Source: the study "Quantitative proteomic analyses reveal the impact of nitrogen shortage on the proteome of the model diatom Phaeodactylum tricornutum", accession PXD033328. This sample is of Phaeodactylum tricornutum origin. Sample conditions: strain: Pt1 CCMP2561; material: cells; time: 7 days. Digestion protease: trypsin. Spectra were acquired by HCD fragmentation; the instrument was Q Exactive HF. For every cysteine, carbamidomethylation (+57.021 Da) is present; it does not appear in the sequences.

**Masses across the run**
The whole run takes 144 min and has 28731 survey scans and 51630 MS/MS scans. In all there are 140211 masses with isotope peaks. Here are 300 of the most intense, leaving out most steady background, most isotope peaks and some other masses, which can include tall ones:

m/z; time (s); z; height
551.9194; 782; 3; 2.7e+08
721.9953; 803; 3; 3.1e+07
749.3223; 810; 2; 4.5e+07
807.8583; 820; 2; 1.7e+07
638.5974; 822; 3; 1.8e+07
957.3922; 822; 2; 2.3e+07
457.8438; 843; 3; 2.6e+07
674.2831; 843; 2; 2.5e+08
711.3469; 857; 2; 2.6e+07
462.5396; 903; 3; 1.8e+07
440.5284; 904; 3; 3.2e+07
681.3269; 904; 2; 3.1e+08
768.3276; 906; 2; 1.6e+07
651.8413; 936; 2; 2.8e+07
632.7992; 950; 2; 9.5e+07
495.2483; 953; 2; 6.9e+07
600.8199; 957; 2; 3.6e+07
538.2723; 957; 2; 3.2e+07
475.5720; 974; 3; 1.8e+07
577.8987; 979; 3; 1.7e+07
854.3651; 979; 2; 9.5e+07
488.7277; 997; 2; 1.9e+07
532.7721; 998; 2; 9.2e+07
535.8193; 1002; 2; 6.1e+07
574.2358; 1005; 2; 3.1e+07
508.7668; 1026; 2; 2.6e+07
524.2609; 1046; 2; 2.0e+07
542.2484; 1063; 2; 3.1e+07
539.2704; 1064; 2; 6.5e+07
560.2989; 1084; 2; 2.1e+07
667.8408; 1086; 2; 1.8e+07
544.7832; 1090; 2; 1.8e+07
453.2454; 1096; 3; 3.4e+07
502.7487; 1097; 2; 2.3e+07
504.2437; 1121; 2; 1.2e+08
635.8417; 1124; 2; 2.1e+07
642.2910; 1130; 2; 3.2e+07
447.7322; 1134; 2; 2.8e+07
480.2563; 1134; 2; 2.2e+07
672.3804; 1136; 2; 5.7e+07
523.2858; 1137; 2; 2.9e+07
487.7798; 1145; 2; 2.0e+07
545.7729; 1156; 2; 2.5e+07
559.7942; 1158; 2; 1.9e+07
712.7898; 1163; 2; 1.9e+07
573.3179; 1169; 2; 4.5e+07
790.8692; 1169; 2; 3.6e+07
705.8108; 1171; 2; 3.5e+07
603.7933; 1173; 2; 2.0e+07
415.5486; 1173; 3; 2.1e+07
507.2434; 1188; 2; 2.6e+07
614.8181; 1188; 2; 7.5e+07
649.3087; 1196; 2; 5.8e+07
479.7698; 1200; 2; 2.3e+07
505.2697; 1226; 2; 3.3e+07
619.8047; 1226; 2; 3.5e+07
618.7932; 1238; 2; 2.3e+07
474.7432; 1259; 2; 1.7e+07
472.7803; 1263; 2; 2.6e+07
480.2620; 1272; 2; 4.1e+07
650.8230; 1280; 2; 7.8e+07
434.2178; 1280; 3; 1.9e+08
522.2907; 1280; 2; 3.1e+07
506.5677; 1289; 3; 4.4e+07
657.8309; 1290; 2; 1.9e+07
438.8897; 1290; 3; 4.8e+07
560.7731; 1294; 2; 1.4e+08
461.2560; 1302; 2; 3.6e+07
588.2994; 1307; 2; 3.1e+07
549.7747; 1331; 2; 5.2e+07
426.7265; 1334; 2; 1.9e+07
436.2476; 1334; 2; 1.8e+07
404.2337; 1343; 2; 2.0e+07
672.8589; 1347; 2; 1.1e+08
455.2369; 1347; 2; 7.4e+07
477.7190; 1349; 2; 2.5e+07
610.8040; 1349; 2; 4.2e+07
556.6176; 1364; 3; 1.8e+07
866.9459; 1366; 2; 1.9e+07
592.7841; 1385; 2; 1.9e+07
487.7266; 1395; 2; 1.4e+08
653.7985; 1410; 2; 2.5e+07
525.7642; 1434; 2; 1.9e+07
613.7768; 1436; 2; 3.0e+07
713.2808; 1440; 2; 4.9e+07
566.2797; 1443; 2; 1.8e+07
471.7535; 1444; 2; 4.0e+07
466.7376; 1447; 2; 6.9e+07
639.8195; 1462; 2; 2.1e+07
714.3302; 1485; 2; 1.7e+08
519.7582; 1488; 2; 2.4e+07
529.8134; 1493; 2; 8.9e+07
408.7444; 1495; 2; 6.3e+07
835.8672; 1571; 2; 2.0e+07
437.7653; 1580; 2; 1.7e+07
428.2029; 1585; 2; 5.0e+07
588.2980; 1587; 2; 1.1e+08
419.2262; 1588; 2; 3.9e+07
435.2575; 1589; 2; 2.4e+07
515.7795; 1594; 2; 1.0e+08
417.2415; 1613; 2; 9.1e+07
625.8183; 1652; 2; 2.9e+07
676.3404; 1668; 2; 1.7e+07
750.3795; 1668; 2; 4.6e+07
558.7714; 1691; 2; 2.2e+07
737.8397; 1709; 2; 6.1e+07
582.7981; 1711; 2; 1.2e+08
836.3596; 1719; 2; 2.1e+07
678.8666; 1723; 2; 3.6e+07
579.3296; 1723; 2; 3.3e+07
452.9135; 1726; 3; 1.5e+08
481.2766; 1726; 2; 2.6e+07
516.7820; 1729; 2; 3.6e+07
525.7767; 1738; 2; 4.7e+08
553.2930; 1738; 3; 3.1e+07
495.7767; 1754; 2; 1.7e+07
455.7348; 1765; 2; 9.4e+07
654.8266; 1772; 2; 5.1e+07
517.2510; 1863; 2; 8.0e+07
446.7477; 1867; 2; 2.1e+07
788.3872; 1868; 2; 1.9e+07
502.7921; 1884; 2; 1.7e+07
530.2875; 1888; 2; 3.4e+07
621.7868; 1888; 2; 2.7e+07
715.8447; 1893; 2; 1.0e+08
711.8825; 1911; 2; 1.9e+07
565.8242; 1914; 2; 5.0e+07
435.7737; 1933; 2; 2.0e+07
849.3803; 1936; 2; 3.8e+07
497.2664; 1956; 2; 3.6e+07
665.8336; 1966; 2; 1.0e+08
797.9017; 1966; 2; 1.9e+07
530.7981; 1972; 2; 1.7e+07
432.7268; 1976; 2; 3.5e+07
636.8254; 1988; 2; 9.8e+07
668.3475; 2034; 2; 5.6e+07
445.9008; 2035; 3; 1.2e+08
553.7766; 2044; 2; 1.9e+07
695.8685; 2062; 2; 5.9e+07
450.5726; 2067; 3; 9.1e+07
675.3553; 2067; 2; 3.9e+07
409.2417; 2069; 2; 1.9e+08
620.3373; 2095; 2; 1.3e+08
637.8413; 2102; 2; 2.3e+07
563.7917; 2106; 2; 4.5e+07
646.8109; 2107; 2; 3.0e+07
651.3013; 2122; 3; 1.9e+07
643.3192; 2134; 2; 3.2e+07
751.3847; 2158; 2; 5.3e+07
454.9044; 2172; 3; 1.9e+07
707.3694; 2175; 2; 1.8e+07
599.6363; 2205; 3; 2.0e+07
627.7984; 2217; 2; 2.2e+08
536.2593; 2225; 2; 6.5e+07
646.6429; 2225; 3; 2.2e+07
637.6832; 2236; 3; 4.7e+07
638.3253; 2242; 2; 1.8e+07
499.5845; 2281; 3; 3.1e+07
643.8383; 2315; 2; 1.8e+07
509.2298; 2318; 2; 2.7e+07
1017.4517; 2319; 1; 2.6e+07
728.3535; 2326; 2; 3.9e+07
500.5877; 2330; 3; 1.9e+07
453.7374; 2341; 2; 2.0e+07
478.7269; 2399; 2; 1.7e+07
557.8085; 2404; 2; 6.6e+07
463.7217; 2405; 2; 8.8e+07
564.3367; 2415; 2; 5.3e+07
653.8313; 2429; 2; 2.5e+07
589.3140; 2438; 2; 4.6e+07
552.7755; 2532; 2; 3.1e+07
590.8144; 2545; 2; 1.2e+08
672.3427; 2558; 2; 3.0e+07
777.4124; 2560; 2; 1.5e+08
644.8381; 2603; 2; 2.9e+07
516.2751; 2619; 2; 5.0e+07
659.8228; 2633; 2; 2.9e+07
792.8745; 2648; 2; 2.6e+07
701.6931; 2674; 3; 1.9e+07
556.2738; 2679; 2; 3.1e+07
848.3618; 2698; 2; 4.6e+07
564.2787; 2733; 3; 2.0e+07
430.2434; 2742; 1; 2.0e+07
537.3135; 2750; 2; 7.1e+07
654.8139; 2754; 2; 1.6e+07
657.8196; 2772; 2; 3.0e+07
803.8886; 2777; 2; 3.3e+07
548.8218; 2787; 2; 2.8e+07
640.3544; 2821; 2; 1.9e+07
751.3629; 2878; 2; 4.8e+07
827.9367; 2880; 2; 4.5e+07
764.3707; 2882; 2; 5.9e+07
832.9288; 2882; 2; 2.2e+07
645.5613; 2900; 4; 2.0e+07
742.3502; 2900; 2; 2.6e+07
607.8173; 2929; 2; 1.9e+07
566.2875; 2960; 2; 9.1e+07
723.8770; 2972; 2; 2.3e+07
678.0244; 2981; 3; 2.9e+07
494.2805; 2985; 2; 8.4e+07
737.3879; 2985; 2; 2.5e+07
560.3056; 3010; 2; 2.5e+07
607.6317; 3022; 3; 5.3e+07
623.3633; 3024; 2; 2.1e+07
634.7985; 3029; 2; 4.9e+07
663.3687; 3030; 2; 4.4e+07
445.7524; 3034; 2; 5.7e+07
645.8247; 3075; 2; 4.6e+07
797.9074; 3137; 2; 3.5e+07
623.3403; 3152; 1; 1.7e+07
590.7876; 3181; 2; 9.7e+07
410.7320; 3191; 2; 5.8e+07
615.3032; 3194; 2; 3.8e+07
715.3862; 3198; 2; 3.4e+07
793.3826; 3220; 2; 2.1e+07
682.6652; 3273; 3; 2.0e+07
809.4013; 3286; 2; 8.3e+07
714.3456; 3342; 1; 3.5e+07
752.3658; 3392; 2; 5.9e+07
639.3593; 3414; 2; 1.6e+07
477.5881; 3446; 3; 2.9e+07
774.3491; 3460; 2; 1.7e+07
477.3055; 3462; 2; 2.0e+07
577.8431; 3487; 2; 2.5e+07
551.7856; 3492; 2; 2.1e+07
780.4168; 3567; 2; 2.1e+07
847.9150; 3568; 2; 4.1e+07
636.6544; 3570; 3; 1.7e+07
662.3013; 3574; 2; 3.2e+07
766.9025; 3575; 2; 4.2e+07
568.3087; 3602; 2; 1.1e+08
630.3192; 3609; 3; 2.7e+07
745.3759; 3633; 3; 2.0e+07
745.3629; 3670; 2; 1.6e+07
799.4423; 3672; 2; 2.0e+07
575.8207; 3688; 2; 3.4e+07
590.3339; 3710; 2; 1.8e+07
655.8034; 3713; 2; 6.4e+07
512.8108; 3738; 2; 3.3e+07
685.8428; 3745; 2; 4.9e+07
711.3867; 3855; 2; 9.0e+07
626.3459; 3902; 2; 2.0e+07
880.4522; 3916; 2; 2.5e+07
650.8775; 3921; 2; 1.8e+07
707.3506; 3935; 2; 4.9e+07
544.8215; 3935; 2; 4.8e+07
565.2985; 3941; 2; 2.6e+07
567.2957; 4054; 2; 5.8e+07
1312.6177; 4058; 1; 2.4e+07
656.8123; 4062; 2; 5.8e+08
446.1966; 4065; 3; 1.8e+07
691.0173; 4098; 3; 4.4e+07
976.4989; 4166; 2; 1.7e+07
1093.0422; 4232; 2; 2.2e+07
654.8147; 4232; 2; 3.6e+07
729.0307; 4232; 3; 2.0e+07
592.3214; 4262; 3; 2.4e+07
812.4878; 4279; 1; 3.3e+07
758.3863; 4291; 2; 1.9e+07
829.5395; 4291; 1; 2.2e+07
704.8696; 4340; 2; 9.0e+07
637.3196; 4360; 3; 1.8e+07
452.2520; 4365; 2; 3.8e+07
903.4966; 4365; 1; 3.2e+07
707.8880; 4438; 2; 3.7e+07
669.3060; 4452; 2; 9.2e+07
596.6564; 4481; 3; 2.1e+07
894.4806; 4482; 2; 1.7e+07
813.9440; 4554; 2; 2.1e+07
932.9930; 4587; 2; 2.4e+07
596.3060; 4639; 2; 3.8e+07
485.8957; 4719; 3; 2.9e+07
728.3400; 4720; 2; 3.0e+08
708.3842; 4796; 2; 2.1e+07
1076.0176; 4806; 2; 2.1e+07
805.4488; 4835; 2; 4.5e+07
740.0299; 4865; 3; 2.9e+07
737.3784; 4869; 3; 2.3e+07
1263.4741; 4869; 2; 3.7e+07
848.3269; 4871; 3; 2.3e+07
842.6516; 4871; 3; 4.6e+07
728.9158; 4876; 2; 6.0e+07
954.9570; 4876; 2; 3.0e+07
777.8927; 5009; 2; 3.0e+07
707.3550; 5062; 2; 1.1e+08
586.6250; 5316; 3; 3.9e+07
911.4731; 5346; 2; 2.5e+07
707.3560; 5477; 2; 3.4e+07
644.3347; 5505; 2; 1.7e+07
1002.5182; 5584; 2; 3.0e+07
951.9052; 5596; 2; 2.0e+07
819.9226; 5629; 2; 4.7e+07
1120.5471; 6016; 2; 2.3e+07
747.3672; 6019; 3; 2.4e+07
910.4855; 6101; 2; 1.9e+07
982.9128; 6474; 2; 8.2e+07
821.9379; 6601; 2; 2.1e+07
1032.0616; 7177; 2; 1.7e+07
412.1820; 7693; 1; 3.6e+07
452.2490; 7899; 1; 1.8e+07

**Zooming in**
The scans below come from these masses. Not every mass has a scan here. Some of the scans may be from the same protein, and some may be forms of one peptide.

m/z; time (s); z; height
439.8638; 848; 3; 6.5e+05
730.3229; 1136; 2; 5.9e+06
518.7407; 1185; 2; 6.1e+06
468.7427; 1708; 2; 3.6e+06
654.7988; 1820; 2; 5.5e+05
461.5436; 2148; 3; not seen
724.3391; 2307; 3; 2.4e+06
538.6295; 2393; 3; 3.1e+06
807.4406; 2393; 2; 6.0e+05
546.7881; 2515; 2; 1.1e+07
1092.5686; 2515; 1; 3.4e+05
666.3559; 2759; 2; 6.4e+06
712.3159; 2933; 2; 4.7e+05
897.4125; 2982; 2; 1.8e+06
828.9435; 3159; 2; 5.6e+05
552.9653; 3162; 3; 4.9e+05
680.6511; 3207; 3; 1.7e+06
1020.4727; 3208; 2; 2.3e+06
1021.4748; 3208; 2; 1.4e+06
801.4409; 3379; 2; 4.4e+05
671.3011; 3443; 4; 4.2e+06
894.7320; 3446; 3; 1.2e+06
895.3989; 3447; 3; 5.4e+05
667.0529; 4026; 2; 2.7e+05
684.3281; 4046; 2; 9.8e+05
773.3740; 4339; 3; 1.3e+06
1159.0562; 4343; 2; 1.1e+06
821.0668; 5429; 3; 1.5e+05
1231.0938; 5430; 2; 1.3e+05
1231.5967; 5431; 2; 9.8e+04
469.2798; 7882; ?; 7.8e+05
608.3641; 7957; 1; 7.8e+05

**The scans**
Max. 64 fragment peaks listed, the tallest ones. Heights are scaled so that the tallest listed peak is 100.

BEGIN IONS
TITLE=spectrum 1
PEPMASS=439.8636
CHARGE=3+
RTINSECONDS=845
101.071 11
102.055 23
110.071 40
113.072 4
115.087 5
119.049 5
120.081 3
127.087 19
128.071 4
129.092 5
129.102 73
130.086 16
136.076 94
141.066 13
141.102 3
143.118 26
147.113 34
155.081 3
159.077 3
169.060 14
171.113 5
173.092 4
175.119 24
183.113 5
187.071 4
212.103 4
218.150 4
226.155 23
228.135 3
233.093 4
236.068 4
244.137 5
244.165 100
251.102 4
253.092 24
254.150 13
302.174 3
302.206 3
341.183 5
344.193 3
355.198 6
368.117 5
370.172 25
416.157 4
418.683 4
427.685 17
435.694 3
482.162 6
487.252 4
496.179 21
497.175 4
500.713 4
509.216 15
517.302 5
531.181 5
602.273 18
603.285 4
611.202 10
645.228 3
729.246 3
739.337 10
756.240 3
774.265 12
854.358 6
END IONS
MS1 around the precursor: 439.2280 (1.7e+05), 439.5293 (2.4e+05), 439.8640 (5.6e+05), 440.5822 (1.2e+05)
What it could be:
#1 EGIYDHDNEPK via the M+1 peak - near certain
From: Synthase of glutamate synthase (GltD, B7FZB0)
Fragment matches:
ion	m/z
a1	102.06
imm. H	110.07
y1-H2O	129.10
y1-NH3	130.09
imm. Y	136.08
internal GI-CO	143.12
y1	147.11
a2	159.08
b2-H2O	169.06
internal GI	171.11
b2	187.07
y2-H2O	226.16
y2	244.17
internal DH	253.09
y3-H2O	355.20
internal DHD	368.12
y6++	370.17
internal YDH	416.16
y7-H2O++	418.68
y7++	427.69
internal DHDN	482.16
y4	487.25
internal HDNE	496.18
y8++	509.22
internal YDHD	531.18
y5	602.27
y6	739.34
y7	854.36

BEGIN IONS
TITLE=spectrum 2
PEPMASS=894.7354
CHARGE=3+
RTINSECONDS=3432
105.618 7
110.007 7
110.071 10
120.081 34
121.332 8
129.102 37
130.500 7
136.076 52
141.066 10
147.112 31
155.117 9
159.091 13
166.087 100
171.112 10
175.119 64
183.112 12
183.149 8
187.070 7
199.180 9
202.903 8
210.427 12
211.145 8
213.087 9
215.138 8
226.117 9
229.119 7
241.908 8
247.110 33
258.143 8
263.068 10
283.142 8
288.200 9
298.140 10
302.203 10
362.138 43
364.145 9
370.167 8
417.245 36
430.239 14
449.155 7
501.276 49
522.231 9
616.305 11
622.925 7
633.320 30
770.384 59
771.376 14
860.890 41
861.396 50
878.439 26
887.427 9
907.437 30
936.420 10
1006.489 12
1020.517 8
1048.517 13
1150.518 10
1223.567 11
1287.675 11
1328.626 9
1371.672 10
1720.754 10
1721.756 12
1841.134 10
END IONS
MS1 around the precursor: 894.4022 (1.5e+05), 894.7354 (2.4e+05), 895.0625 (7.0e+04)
What it could be:
#1 VM[+15.9949]DWGELNPTEEDELHHTDLER via the M+1 peak - very likely
From: Synthase of glutamate synthase (GltD, B7FZB0)
Fragment matches:
ion	m/z
imm. H	110.07
imm. W	159.09
y1	175.12
b2-CH4SO	183.11
b2	247.11
b3-CH4SO	298.14
b3	362.14
y3	417.25
y5	633.32
y6	770.38
y14++	860.89
y14++ iso1	861.40
y7	907.44
y8	1020.52
y14	1720.75
y14 iso1	1721.76

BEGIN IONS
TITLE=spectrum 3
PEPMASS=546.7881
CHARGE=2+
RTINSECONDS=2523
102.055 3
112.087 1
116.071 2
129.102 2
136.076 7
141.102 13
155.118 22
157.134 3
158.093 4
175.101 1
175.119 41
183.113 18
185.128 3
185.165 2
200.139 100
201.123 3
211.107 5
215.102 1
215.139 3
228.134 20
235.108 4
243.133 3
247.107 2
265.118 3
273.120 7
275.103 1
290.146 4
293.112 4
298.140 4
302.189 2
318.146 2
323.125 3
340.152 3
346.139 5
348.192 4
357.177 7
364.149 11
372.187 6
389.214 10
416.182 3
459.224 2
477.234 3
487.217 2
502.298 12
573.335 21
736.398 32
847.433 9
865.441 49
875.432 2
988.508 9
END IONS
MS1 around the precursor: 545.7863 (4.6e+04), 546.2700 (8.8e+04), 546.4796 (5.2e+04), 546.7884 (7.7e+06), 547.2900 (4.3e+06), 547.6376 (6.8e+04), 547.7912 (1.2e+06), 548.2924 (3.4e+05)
What it could be:
#1 NIEYAIVDR - near certain
From: Synthase of glutamate synthase (GltD, B7FZB0)
Fragment matches:
ion	m/z
imm. E	102.06
imm. R-NH3	112.09
imm. Y	136.08
internal AI-CO	157.13
y1-NH3	158.09
y1	175.12
internal AI	185.13
a2	200.14
b2-NH3	211.11
internal VD	215.10
internal IE-CO	215.14
b2	228.13
internal YA	235.11
internal IE	243.13
internal EY-CO	265.12
y2-NH3	273.12
internal EY-H2O	275.10
y2	290.15
internal EY	293.11
b3-NH3	340.15
internal EYA-H2O	346.14
internal YAI	348.19
b3	357.18
internal EYA	364.15
y3-NH3	372.19
y3	389.21
internal IEYA	477.23
y4	502.30
y5	573.34
y6	736.40
y7-H2O	847.43
y7	865.44

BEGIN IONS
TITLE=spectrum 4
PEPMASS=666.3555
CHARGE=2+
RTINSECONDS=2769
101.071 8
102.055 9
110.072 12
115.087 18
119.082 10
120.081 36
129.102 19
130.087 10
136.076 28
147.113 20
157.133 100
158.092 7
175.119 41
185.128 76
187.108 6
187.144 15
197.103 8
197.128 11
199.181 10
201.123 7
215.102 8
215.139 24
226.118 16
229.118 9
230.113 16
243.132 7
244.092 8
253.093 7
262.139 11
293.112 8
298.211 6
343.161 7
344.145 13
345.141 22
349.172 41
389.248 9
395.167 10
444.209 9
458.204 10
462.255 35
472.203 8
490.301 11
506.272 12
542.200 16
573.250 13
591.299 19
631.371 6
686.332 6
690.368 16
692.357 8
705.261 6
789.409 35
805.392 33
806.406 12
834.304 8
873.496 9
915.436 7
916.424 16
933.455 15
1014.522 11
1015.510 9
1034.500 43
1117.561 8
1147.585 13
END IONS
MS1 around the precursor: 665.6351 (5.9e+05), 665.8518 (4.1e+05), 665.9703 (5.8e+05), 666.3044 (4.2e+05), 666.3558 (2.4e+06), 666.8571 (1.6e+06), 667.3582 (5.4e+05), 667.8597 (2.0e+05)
What it could be:
#1 ALITQDVEISDK - near certain
From: Synthase of glutamate synthase (GltD, B7FZB0)
Fragment matches:
ion	m/z
imm. Q	101.07
imm. E	102.06
y1-H2O	129.10
y1-NH3	130.09
y1	147.11
a2	157.13
b2	185.13
internal DV-CO	187.11
internal IT-CO	187.14
internal IT-H2O	197.13
internal IS	201.12
internal DV	215.10
internal IT	215.14
internal VE	229.12
internal TQ	230.11
internal EI	243.13
internal QD	244.09
y2	262.14
b3	298.21
internal QDV	343.16
internal DVE	344.15
internal TQD	345.14
y3	349.17
internal TQDV	444.21
y4	462.26
internal QDVE	472.20
y5	591.30
y6	690.37
y7	805.39
y8-H2O	915.44
y8-NH3	916.42
y8	933.46
y9	1034.50
y10	1147.59
Probably co-isolated: HDAAM[+15.9949]YEFPQPSDTTIR/3 at m/z 665.63, with y1 175.12, b2 253.09, y3 389.25, b4 395.17, y4 490.30, b5 542.20, y6 692.36, b6 705.26, y7 789.41, b7 834.30, y9 1014.52

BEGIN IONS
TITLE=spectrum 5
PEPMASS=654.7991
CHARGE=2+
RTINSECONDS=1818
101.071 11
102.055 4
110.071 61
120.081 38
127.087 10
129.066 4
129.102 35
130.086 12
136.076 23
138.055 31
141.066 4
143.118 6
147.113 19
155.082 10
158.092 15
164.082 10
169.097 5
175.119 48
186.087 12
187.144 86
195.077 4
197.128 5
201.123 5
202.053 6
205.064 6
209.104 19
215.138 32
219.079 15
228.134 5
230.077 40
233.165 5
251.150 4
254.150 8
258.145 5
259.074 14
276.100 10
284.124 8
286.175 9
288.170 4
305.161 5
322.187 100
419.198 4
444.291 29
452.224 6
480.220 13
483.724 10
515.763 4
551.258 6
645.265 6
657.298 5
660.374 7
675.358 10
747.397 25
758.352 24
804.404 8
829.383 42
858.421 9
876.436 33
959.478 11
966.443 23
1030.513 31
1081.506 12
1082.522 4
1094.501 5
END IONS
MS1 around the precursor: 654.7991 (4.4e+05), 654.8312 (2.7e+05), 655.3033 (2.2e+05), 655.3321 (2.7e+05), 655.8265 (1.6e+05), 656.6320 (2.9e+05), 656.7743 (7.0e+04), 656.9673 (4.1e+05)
What it could be:
#1 NN[+0.9840]IHATYGDFR - toss-up
#2 N[+0.9840]NIHATYGDFR - toss-up
Too few site-determining ions to place the modification firmly.
From: Synthase of glutamate synthase (GltD, B7FZB0)
Fragment matches (best match):
ion	m/z
imm. H	110.07
imm. F	120.08
imm. Y	136.08
y1-NH3	158.09
y1	175.12
internal HA	209.10
b2	230.08
internal IH	251.15
y2-NH3	305.16
y2	322.19
a4	452.22
b4	480.22
y8++	483.72
b5	551.26
y5	657.30
y6	758.35
y7	829.38
y8	966.44

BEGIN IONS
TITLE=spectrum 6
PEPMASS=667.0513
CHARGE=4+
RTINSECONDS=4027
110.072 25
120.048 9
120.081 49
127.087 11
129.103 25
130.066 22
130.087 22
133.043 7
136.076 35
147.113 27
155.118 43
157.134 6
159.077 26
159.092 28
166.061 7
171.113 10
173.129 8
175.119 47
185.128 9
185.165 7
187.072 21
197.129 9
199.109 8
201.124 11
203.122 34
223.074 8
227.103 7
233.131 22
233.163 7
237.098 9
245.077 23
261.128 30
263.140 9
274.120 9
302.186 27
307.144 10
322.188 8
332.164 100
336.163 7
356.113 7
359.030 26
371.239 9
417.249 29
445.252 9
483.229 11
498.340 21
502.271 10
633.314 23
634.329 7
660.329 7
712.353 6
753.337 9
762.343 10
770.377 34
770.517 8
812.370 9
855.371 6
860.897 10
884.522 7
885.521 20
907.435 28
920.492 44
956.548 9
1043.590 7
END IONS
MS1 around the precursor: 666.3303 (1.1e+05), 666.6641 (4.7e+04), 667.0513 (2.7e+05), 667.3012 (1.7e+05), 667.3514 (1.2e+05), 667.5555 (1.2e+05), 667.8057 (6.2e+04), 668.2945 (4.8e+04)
What it could be:
#1 VMDWGELNPTEEDELHHTDLER - very likely
From: Synthase of glutamate synthase (GltD, B7FZB0)
Fragment matches:
ion	m/z
imm. H	110.07
imm. W	159.09
y1	175.12
a2	203.12
y3	417.25
y5	633.31
y12-NH3++	753.34
y6	770.38
y13++	812.37
y14++	860.90
y7	907.44

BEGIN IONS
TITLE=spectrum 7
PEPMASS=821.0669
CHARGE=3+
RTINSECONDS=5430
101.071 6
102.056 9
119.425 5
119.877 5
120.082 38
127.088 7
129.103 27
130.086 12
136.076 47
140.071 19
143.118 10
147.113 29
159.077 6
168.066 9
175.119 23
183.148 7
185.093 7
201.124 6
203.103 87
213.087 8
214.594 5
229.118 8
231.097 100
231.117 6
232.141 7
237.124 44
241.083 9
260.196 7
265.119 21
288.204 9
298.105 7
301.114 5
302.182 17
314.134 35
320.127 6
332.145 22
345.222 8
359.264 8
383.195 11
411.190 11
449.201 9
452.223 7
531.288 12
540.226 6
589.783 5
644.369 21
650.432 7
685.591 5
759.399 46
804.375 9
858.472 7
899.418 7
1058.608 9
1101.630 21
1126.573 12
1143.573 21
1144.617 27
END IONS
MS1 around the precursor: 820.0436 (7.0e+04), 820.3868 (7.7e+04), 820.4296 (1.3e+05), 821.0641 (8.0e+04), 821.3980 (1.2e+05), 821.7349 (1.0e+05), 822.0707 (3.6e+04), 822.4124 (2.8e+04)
What it could be:
#1 EEGIEFVTNADIGNNVDINELR - very likely
From: Synthase of glutamate synthase (GltD, B7FZB0)
Fragment matches:
ion	m/z
a1	102.06
imm. F	120.08
y1	175.12
a2	231.10
b2-H2O	241.08
y2	288.20
b3-H2O	298.11
internal NAD	301.11
b4-H2O	411.19
y4	531.29
b5-H2O	540.23
y5	644.37
y6	759.40
b7	804.38
y7	858.47
y10	1143.57

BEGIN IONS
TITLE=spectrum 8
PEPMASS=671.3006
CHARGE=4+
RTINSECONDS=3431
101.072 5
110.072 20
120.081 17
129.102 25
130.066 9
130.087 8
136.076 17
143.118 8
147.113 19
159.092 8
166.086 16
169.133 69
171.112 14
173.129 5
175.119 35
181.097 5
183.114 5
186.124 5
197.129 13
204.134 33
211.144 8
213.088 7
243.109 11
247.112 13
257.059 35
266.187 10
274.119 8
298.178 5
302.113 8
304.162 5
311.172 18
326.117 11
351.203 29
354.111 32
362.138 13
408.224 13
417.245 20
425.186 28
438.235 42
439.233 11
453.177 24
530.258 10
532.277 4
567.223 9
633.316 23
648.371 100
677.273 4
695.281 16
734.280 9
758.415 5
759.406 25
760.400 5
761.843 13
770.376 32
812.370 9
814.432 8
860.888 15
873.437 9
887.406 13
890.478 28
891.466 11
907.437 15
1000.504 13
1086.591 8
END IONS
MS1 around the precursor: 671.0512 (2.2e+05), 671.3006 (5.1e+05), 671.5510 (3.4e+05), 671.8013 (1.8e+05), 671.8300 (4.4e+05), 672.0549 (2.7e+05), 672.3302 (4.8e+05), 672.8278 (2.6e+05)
What it could be:
#1 VM[+15.9949]DWGELNPTEEDELHHTDLER via the M+1 peak - near certain
From: Synthase of glutamate synthase (GltD, B7FZB0)
Fragment matches:
ion	m/z
imm. H	110.07
imm. W	159.09
y1	175.12
b2-CH4SO	183.11
b2	247.11
y2	304.16
b3	362.14
y3	417.25
y4	532.28
y5	633.32
b6	734.28
y12++	761.84
y6	770.38
y13++	812.37
y14++	860.89
y7	907.44

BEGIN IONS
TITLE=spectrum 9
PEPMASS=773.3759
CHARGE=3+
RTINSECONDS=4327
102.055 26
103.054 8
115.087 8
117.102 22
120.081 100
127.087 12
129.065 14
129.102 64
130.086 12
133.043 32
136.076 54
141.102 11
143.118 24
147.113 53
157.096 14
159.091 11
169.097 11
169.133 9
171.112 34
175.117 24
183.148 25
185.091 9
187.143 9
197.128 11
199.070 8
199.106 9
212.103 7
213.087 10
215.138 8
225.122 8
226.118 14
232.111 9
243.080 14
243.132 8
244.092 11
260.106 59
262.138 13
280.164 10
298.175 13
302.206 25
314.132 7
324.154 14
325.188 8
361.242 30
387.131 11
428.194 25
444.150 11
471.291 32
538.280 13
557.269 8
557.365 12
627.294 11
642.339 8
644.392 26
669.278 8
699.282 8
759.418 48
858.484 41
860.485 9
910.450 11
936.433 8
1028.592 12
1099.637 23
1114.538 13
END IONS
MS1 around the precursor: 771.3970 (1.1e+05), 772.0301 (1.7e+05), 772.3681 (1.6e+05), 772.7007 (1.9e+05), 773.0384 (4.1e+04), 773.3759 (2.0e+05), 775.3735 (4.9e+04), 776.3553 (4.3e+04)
What it could be:
#1 VCPAPCEGSCVAGLVDSPVTIK via the M+2 peak - very likely
From: Synthase of glutamate synthase (GltD, B7FZB0)
Fragment matches:
ion	m/z
imm. E	102.06
y1-H2O	129.10
y1-NH3	130.09
imm. C(cam)	133.04
y1	147.11
a2	232.11
b2	260.11
internal PVT-H2O	280.16
internal PVT	298.18
y3	361.24
internal PCE	387.13
b4	428.19
internal PCEG	444.15
y5	557.37
y6	644.39
y7	759.42
y8	858.48
y18-NH3++	936.43
y10	1028.59
y11	1099.64

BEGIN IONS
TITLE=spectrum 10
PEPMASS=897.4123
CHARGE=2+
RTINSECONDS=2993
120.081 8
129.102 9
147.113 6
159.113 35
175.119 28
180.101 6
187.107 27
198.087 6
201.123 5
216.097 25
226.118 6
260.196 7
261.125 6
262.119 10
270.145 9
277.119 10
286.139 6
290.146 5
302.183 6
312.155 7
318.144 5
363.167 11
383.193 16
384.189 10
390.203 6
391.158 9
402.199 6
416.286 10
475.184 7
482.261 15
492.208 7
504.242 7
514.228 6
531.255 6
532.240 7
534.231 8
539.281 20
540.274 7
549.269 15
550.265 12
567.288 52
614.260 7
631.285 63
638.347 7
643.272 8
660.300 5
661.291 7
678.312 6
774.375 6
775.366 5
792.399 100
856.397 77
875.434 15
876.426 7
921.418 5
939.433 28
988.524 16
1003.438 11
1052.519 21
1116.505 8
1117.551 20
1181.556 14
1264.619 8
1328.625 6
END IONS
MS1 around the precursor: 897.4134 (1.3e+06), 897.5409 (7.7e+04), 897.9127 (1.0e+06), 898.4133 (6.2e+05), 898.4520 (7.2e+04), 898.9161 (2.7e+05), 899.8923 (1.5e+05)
What it could be:
#1 SVTNFELM[+15.9949]PQPPM[+15.9949]DR - near certain
From: Synthase of glutamate synthase (GltD, B7FZB0)
Fragment matches:
ion	m/z
imm. F	120.08
a2	159.11
y1	175.12
b2	187.11
b3-H2O	270.15
y2	290.15
internal TNF	363.17
b4-H2O	384.19
internal FEL	390.20
internal NFE	391.16
b4	402.20
internal TNFE	492.21
internal NFEL	504.24
b5-H2O	531.26
b5-NH3	532.24
y4	534.23
b5	549.27
y5-CH4SO	567.29
y5-NH3	614.26
y5	631.29
b6-H2O	660.30
b6-NH3	661.29
b6	678.31
b7-NH3	774.38
y7-CH4SO	792.40
y7	856.40
b8-NH3	921.42
y8-CH4SO	939.43
y8	1003.44
y9-CH4SO	1052.52
y9	1116.51
y10-CH4SO	1181.56
y11-CH4SO	1328.63

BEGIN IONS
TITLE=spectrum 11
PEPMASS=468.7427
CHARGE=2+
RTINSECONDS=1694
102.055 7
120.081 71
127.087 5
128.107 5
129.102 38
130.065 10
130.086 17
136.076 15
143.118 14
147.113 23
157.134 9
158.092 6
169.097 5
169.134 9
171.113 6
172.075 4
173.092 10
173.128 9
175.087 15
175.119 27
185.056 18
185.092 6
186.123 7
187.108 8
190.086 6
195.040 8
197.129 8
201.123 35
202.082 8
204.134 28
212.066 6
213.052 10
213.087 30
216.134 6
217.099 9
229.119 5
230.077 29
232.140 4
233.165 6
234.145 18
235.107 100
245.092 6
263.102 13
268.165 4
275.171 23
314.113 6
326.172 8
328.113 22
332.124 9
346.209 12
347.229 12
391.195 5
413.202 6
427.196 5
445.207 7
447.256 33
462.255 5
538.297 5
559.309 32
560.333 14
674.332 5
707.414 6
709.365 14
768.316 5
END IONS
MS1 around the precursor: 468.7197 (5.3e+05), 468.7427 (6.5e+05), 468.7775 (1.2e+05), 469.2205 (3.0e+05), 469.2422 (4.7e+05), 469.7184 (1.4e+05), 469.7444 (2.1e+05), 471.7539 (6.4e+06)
What it could be:
#1 DNFITAAGK - near certain
From: Synthase of glutamate synthase (GltD, B7FZB0)
Fragment matches:
ion	m/z
imm. F	120.08
y1-H2O	129.10
y1-NH3	130.09
y1	147.11
y2-H2O	186.12
y2-NH3	187.11
a2	202.08
y2	204.13
b2-H2O	212.07
b2-NH3	213.05
b2	230.08
y3	275.17
y4	346.21
y5	447.26
y7	707.41

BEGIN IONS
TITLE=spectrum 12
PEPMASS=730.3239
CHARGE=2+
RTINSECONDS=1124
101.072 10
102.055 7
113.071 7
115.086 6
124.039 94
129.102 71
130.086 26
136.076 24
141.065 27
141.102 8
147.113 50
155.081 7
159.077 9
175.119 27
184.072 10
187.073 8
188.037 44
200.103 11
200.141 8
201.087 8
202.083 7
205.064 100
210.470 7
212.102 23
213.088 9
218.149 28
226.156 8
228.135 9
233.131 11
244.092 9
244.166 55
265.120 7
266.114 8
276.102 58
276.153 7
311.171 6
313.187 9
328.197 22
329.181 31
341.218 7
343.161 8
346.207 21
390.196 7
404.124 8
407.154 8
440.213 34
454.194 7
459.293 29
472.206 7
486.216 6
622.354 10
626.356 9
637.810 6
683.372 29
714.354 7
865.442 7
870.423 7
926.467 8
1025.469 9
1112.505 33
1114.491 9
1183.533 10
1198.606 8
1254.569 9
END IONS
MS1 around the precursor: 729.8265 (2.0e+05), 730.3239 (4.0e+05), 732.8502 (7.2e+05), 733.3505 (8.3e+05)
What it could be:
#1 GM[+15.9949]AASCNEYLQAK via the M+1 peak - near certain
From: Synthase of glutamate synthase (GltD, B7FZB0)
Fragment matches:
ion	m/z
imm. Q	101.07
imm. E	102.06
y1-H2O	129.10
y1-NH3	130.09
imm. Y	136.08
b2-CH4SO	141.07
y1	147.11
y2-H2O	200.14
b2	205.06
b3-CH4SO	212.10
y2	218.15
b3	276.10
internal LQA	313.19
y3-H2O	328.20
y3-NH3	329.18
y3	346.21
internal CNE	404.12
internal NEY	407.15
y4	459.29
y5	622.35
y7	865.44
y8	1025.47
y9	1112.51
y10	1183.53
y11	1254.57

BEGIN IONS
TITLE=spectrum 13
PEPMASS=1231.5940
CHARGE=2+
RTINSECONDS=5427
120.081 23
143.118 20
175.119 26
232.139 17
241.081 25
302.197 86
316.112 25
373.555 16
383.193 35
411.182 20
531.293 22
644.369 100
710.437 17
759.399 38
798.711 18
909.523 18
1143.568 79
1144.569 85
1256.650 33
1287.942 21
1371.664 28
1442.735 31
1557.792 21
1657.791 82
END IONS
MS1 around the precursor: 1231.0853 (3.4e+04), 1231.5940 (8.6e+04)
What it could be:
#1 EEGIEFVTNADIGNNVDINELR via the M+1 peak - very likely
From: Synthase of glutamate synthase (GltD, B7FZB0)
Fragment matches:
ion	m/z
imm. F	120.08
y1	175.12
b2-H2O	241.08
b3	316.11
b4-H2O	411.18
y4	531.29
y5	644.37
y6	759.40
y10	1143.57
y10 iso1	1144.57
y11	1256.65
y12	1371.66
y13	1442.74
y15	1657.79

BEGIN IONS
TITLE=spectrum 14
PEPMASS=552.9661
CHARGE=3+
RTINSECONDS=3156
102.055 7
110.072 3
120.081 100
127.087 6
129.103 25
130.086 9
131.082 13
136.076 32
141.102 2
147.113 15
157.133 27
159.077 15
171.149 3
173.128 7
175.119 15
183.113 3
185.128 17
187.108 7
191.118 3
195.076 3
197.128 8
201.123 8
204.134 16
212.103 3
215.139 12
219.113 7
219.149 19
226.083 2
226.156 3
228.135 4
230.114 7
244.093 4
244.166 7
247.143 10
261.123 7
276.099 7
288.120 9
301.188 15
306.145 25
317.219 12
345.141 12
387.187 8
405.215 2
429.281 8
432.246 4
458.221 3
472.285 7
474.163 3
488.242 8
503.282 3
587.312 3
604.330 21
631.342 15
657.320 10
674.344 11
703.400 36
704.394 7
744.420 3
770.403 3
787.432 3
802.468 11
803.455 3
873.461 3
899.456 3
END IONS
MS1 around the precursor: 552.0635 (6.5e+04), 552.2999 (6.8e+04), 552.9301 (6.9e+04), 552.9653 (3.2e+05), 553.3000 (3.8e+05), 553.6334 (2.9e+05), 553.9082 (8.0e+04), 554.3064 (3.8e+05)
Compared with scan 4, this peptide measures about 325.18 Da heavier. Recurring here: scan 4's b2 and y1. Shifted by that mass: that scan's y2 to 587.31 (y5 here), y3 to 674.34 (y6 here), y4 to 787.43 (y7 here).
What it could be:
#1 ALITQDVEISDK[+43.0058]GPK - very likely
From: Synthase of glutamate synthase (GltD, B7FZB0)
Fragment matches:
ion	m/z
imm. E	102.06
y1-H2O	129.10
y1-NH3	130.09
y1	147.11
a2	157.13
b2	185.13
y2-H2O	226.16
y4-NH3++	228.14
y2	244.17
y3	301.19
y4	472.29
y5	587.31
y6-NH3	657.32
y6	674.34
y7-NH3	770.40
y7	787.43
y8-NH3	899.46

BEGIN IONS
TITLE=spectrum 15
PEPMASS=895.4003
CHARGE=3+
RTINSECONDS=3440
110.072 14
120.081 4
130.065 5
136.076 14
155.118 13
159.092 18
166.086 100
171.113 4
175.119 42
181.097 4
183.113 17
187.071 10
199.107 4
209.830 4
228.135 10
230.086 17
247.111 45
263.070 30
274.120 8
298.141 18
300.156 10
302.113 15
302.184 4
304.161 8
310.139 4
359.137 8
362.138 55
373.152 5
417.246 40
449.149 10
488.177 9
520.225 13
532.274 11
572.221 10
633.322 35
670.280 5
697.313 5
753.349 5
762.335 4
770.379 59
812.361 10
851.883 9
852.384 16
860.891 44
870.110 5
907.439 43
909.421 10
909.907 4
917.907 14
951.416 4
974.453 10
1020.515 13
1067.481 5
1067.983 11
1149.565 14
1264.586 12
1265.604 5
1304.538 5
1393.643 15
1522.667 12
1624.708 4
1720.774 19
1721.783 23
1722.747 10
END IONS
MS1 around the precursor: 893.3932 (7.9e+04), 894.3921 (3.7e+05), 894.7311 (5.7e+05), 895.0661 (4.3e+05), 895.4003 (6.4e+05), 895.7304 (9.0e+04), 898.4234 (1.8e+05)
What it could be:
#1 VM[+15.9949]DWGELNPTEEDELHHTDLER via the M+3 peak - near certain
From: Synthase of glutamate synthase (GltD, B7FZB0)
Fragment matches:
ion	m/z
imm. H	110.07
imm. W	159.09
internal PT-CO	171.11
y1	175.12
internal PT-H2O	181.10
b2-CH4SO	183.11
internal GE	187.07
internal PT	199.11
internal LN	228.14
b2	247.11
internal M[+15.9949]D	263.07
internal DW-CO	274.12
b3-CH4SO	298.14
internal GEL	300.16
internal DW	302.11
y2	304.16
internal DWG	359.14
b3	362.14
internal WGE	373.15
y3	417.25
internal M[+15.9949]DW	449.15
internal DWGE	488.18
y4	532.27
internal PTEED	572.22
y5	633.32
b6-CH4SO	670.28
y11++	697.31
y6-NH3	753.35
y6	770.38
y13++	812.36
y14-H2O++	851.88
y14-NH3++	852.38
y14++	860.89
y7	907.44
y15++	917.91
y16++	974.45
y8	1020.52
y18++	1067.48
y18++ iso1	1067.98
y9	1149.57
y10	1264.59
y11	1393.64
y12	1522.67
y14	1720.77
y14 iso1	1721.78

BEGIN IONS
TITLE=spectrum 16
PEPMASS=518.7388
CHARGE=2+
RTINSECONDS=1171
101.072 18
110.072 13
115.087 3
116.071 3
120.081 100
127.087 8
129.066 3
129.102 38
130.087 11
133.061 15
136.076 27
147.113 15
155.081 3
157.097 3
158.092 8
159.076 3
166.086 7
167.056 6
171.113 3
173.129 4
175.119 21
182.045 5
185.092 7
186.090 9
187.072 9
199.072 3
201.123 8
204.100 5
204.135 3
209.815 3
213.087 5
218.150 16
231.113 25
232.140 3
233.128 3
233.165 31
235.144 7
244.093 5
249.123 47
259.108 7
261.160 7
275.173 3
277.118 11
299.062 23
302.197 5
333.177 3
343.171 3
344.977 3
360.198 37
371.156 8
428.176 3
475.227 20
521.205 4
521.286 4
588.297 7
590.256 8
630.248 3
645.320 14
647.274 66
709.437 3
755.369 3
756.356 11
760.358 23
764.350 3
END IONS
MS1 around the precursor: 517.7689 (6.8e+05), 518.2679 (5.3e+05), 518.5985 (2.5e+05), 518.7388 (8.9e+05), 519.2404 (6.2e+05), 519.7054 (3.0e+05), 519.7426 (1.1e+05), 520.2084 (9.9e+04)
What it could be:
#1 EFIGDDQGR - near certain
From: Synthase of glutamate synthase (GltD, B7FZB0)
Fragment matches:
ion	m/z
imm. Q	101.07
imm. F	120.08
y1-NH3	158.09
internal IG	171.11
y1	175.12
y2	232.14
internal FI-CO	233.17
internal DQ	244.09
a2	249.12
b2-H2O	259.11
internal FI	261.16
b2	277.12
y3-NH3	343.17
y3	360.20
y4	475.23
y5	590.26
y6-NH3	630.25
y6	647.27
y7	760.36

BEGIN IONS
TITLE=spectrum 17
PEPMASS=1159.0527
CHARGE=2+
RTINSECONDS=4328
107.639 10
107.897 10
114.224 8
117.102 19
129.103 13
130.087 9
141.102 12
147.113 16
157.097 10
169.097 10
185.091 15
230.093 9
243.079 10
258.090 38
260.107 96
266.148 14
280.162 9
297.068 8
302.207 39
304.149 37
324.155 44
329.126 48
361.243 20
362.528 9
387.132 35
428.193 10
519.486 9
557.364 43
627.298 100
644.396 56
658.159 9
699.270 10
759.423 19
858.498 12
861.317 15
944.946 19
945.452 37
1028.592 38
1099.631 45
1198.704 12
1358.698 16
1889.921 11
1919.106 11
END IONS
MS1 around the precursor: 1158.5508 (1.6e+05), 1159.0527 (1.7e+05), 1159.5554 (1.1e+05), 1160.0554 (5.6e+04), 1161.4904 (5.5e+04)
What it could be:
#1 VCPAPCEGSCVAGLVDSPVTIK via the M+1 peak - near certain
From: Synthase of glutamate synthase (GltD, B7FZB0)
Fragment matches:
ion	m/z
y1-H2O	129.10
y1-NH3	130.09
y1	147.11
b2	260.11
internal PAP	266.15
internal CPA	329.13
y3	361.24
internal PCE	387.13
b4	428.19
y5	557.36
y6	644.40
y7	759.42
y8	858.50
y18++	944.95
y18++ iso1	945.45
y10	1028.59
y11	1099.63
y12	1198.70

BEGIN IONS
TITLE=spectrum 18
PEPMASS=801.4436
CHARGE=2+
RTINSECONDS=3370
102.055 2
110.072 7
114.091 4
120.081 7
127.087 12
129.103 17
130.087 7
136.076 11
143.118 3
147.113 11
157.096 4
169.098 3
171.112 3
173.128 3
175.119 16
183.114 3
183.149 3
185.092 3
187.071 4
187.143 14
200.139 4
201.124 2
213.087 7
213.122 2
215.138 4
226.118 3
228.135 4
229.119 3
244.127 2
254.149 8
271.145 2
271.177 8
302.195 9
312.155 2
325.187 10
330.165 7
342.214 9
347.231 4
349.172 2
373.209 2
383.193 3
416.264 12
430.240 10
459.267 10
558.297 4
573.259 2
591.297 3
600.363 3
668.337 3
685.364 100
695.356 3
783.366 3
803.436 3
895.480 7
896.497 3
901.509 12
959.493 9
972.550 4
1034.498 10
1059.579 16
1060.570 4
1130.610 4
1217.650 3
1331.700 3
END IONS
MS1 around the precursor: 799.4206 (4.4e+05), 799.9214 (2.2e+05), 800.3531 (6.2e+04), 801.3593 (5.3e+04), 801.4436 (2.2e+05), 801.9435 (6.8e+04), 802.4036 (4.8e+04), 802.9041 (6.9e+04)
What it could be:
#1 [+43.0058]-VKALITQDVEISDK - long shot
#2 VK[+43.0058]ALITQDVEISDK - long shot
Too few site-determining ions to place the modification firmly.
From: Synthase of glutamate synthase (GltD, B7FZB0), if the peptide is right
Fragment matches (best match):
ion	m/z
imm. E	102.06
y1-H2O	129.10
y1-NH3	130.09
y1	147.11
y2-H2O	244.13
b2-NH3	254.15
b2	271.18
b3-NH3	325.19
b3	342.21
y3	349.17
y5	591.30
b8-NH3	895.48
y9	1034.50
y12	1331.70

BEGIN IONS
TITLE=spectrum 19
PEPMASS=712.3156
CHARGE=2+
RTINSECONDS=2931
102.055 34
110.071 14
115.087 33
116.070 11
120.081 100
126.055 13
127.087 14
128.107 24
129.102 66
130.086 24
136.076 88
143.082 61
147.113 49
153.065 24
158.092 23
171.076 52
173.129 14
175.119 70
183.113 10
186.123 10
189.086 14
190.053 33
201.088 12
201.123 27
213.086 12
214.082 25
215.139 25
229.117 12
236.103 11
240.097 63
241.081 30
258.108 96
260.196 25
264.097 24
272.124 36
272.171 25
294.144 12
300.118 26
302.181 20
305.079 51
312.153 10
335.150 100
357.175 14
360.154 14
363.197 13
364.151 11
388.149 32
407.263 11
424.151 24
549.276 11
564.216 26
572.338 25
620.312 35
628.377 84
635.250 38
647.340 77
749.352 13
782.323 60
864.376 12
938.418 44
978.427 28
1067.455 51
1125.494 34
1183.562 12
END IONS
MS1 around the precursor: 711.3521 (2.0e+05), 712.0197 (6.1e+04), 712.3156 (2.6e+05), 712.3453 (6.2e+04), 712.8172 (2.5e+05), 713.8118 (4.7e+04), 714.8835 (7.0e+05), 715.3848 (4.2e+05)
What it could be:
#1 [+42.0106]-TNVEGVFAGGDCR - very likely
From: Synthase of glutamate synthase (GltD, B7FZB0)
Fragment matches:
ion	m/z
imm. E	102.06
a1	116.07
imm. F	120.08
y1-NH3	158.09
y1	175.12
b2-H2O	240.10
b2-NH3	241.08
b2	258.11
y2	335.15
b3	357.18
y5	564.22
y6	635.25
y7	782.32
y8-NH3	864.38
y9	938.42
y10	1067.46

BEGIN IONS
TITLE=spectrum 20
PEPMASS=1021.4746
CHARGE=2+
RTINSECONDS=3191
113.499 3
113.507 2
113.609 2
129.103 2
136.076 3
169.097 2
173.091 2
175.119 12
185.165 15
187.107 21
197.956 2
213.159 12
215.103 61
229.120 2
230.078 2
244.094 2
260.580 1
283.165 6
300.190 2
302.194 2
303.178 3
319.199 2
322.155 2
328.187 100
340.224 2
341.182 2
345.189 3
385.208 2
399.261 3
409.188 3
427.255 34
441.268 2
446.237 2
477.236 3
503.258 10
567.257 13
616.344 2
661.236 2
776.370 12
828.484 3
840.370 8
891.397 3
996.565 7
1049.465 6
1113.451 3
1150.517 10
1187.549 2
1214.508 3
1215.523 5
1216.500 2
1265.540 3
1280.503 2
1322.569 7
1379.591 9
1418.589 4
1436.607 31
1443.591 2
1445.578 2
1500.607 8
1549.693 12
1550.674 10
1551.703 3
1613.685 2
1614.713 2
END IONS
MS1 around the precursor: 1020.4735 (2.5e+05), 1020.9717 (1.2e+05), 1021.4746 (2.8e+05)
What it could be:
#1 DVIVIGGGDTGTDCIGTSM[+15.9949]R via the M+2 peak - near certain
From: Synthase of glutamate synthase (GltD, B7FZB0)
Fragment matches:
ion	m/z
y1	175.12
internal VI-CO	185.17
a2	187.11
internal VI	213.16
b2	215.10
internal GGD	230.08
a3	300.19
y2	322.16
b3	328.19
y3-CH4SO	345.19
a4	399.26
y3	409.19
b4	427.26
y4-CH4SO	446.24
y5-CH4SO	503.26
y5	567.26
y6-CH4SO	616.34
y7-CH4SO	776.37
y7	840.37
y8-CH4SO	891.40
y10-CH4SO	1049.47
y11-CH4SO	1150.52
y11	1214.51
y12-CH4SO	1265.54
y13-CH4SO	1322.57
y14-CH4SO	1379.59
y15-CH4SO	1436.61
y14	1443.59
y15	1500.61
y16-CH4SO	1549.69
y16	1613.69

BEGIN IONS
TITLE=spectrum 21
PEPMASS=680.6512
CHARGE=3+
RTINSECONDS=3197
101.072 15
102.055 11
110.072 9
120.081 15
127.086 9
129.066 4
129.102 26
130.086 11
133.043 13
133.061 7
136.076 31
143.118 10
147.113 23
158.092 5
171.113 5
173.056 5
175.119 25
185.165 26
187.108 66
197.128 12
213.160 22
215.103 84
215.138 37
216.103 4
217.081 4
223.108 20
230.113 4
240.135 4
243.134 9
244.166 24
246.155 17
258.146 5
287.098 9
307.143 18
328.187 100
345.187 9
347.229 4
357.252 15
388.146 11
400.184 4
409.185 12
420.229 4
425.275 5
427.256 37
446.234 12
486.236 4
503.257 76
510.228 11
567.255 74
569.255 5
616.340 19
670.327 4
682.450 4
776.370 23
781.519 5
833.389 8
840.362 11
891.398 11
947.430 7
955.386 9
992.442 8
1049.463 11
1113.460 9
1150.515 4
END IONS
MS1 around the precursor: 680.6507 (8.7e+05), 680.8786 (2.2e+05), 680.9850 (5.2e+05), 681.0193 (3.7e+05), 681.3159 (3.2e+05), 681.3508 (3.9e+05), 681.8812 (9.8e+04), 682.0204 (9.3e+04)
What it could be:
#1 DVIVIGGGDTGTDCIGTSM[+15.9949]R - near certain
From: Synthase of glutamate synthase (GltD, B7FZB0)
Fragment matches:
ion	m/z
imm. C(cam)	133.04
internal IG-CO	143.12
y1-NH3	158.09
internal IG	171.11
internal GD	173.06
y1	175.12
internal VI-CO	185.17
a2	187.11
internal VI	213.16
b2	215.10
internal DT	217.08
internal GGGD	287.10
b3	328.19
y3-CH4SO	345.19
y3	409.19
b4	427.26
y4-CH4SO	446.23
y5-CH4SO	503.26
y4	510.23
y5	567.26
y6-CH4SO	616.34
y7-CH4SO	776.37
y7	840.36
y8-CH4SO	891.40
y8	955.39
y9-CH4SO	992.44
y10-CH4SO	1049.46
y10	1113.46
y11-CH4SO	1150.52

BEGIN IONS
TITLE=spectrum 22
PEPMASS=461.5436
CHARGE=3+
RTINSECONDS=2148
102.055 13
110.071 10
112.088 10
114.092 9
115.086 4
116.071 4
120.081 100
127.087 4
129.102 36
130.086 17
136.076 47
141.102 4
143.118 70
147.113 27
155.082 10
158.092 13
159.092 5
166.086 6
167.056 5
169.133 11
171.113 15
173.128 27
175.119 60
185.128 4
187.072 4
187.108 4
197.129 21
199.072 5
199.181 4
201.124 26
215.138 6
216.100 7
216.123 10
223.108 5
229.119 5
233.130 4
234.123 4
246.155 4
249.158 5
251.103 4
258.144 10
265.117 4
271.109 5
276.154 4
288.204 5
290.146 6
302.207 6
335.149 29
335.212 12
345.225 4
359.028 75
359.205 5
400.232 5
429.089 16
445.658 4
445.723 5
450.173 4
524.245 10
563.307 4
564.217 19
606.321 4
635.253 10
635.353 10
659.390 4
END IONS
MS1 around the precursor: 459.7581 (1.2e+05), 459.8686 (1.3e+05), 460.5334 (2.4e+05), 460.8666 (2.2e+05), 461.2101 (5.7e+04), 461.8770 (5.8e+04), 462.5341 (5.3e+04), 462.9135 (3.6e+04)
What it could be:
#1 TNVEGVFAGGDCR via the M+1 peak - near certain
From: Synthase of glutamate synthase (GltD, B7FZB0)
Fragment matches:
ion	m/z
imm. E	102.06
imm. R-NH3	112.09
imm. F	120.08
y1-NH3	158.09
y1	175.12
b2-NH3	199.07
b2	216.10
y2	335.15
y3	450.17
y5	564.22
y6	635.25

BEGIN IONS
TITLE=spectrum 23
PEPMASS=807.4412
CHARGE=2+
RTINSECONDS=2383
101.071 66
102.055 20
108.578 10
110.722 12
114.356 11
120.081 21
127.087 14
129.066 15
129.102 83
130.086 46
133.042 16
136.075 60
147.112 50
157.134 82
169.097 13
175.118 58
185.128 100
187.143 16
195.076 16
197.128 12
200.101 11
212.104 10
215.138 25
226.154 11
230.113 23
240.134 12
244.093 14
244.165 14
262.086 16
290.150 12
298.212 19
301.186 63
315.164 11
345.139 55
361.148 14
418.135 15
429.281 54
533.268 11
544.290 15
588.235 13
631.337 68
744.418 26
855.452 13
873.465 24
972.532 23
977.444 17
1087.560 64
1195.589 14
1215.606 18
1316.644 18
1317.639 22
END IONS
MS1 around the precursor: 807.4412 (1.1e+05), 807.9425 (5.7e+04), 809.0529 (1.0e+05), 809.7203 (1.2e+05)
Relative to scan 14, the neutral mass is about 43.01 Da lighter. Recurring here: scan 14's b2, y1, y2 and y3. Moved by the same mass: scan 14's y4 to 429.28, y6 to 631.34, y7 to 744.42.
What it could be:
#1 ALITQDVEISDKGPK - near certain
From: Synthase of glutamate synthase (GltD, B7FZB0)
Fragment matches:
ion	m/z
imm. Q	101.07
imm. E	102.06
y1-H2O	129.10
y1-NH3	130.09
y1	147.11
a2	157.13
b2	185.13
internal IT-CO	187.14
internal IT-H2O	197.13
internal TQ-H2O	212.10
internal IT	215.14
y2-H2O	226.15
internal TQ	230.11
internal QD	244.09
y2	244.17
b3	298.21
y3	301.19
internal TQD	345.14
y4	429.28
y6	631.34
y7	744.42
y8-H2O	855.45
y8	873.47
y9	972.53
y10	1087.56

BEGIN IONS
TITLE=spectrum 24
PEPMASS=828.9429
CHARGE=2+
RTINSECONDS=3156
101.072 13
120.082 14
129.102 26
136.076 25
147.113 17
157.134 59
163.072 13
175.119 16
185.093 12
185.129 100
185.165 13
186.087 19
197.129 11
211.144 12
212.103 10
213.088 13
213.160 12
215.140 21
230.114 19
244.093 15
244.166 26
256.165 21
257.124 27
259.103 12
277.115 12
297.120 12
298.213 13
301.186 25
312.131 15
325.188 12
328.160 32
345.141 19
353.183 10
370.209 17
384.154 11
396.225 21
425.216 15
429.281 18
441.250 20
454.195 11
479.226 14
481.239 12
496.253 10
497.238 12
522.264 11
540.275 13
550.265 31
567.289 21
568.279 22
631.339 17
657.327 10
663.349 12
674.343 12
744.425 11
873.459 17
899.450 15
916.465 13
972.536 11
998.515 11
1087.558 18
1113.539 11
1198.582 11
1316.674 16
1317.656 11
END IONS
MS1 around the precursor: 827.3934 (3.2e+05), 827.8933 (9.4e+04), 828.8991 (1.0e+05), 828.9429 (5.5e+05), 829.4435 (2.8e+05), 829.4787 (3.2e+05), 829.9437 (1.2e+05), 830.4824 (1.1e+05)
Same neutral mass and time as scan 14, whose b2, y2, y3 and y6 recur. So this is probably the same peptide, although on its own this scan gives no match.
What it could be: unknown

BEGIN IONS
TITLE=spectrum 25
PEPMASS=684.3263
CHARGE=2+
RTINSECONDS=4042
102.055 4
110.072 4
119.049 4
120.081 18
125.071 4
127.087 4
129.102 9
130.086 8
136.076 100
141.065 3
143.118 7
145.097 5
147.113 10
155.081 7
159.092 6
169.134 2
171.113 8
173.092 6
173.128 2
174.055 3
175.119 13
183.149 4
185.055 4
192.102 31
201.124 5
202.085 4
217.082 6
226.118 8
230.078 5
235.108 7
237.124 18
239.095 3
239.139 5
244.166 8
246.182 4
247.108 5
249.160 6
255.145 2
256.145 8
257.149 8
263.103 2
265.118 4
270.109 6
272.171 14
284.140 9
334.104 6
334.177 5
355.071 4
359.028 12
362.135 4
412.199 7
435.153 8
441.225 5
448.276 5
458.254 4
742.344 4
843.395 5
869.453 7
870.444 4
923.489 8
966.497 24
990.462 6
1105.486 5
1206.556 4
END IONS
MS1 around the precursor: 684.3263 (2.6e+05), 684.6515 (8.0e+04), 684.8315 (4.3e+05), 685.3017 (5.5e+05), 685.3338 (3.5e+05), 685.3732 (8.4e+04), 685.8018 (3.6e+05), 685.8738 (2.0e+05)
What it could be:
#1 ATDNPWPQWPR - near certain
From: Synthase of glutamate synthase (GltD, B7FZB0)
Fragment matches:
ion	m/z
a2	145.10
b2-H2O	155.08
imm. W	159.09
b2	173.09
y1	175.12
y2-NH3	255.15
b3-H2O	270.11
y2	272.17
y3-NH3	441.23
y3	458.25
y6	869.45
y7	966.50

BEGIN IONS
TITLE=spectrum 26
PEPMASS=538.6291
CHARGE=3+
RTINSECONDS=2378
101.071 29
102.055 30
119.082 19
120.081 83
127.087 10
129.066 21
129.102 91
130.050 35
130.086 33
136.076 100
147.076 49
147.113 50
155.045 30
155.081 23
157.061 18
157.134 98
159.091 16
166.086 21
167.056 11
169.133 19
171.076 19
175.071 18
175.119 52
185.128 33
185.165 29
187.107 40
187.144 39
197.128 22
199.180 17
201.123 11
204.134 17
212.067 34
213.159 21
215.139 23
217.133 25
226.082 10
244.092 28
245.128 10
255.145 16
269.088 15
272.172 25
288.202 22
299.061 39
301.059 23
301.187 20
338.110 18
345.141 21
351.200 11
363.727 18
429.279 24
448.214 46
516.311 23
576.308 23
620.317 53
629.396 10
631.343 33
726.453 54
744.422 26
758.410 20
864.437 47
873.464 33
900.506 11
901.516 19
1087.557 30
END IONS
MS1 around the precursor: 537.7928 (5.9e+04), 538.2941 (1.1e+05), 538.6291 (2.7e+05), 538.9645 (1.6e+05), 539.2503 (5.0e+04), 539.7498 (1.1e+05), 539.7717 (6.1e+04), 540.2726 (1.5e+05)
The same neutral mass as scan 23, at another charge and at about the same time. The peaks in common include that scan's b2, y1, y3, y4, y6, y7, y8 and y10.
What it could be:
#1 ALITQDVEISDKGPK - near certain
From: Synthase of glutamate synthase (GltD, B7FZB0)
Fragment matches:
ion	m/z
imm. Q	101.07
imm. E	102.06
y1-H2O	129.10
y1-NH3	130.09
y1	147.11
a2	157.13
b2	185.13
y3	301.19
y4	429.28
y6	631.34
y7	744.42
y8	873.46
y10	1087.56

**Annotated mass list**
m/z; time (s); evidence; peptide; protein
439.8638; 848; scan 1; EGIYDHDNEPK via the M+1 peak; GltD
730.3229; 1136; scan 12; GM[+15.9949]AASCNEYLQAK via the M+1 peak; GltD
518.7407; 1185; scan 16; EFIGDDQGR; GltD
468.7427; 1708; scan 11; DNFITAAGK; GltD
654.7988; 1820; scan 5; NN[+0.9840]IHATYGDFR (site uncertain); GltD
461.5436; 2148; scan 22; TNVEGVFAGGDCR via the M+1 peak; GltD
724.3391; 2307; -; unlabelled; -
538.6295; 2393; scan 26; ALITQDVEISDKGPK; GltD
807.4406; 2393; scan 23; ALITQDVEISDKGPK; GltD
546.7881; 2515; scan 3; NIEYAIVDR; GltD
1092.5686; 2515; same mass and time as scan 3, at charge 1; NIEYAIVDR; GltD
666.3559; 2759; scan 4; ALITQDVEISDK; GltD
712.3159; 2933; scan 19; [+42.0106]-TNVEGVFAGGDCR; GltD
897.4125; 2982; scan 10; SVTNFELM[+15.9949]PQPPM[+15.9949]DR; GltD
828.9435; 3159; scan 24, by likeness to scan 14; ALITQDVEISDK[+43.0058]GPK; GltD
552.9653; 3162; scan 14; ALITQDVEISDK[+43.0058]GPK; GltD
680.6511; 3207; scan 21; DVIVIGGGDTGTDCIGTSM[+15.9949]R; GltD
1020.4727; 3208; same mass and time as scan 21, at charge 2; DVIVIGGGDTGTDCIGTSM[+15.9949]R; GltD
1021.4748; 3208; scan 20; DVIVIGGGDTGTDCIGTSM[+15.9949]R via the M+2 peak; GltD
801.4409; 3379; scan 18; [+43.0058]-VKALITQDVEISDK (only a guess); GltD, if the peptide is right
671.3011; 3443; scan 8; VM[+15.9949]DWGELNPTEEDELHHTDLER via the M+1 peak; GltD
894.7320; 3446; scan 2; VM[+15.9949]DWGELNPTEEDELHHTDLER via the M+1 peak; GltD
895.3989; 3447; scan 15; VM[+15.9949]DWGELNPTEEDELHHTDLER via the M+3 peak; GltD
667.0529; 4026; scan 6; VMDWGELNPTEEDELHHTDLER; GltD
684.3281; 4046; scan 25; ATDNPWPQWPR; GltD
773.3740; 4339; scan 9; VCPAPCEGSCVAGLVDSPVTIK via the M+2 peak; GltD
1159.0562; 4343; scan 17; VCPAPCEGSCVAGLVDSPVTIK via the M+1 peak; GltD
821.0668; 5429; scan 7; EEGIEFVTNADIGNNVDINELR; GltD
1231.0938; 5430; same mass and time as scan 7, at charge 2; EEGIEFVTNADIGNNVDINELR; GltD
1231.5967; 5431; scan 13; EEGIEFVTNADIGNNVDINELR via the M+1 peak; GltD
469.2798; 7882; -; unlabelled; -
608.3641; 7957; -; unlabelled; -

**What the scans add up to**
- Scans 1, 2, 3, 4, 5, 6, 7, 8, 9, 10, 11, 12, 13, 14, 15, 16, 17, 19, 20, 21, 22, 23, 25 and 26: 15 peptides of Synthase of glutamate synthase (GltD, B7FZB0). These scans cover residues 45-55, 89-110, 169-199, 278-299, 356-384, 389-414, 442-450, 453-467, 506-529 and 544-556 of its 580 residues. Scan 18 may belong here too.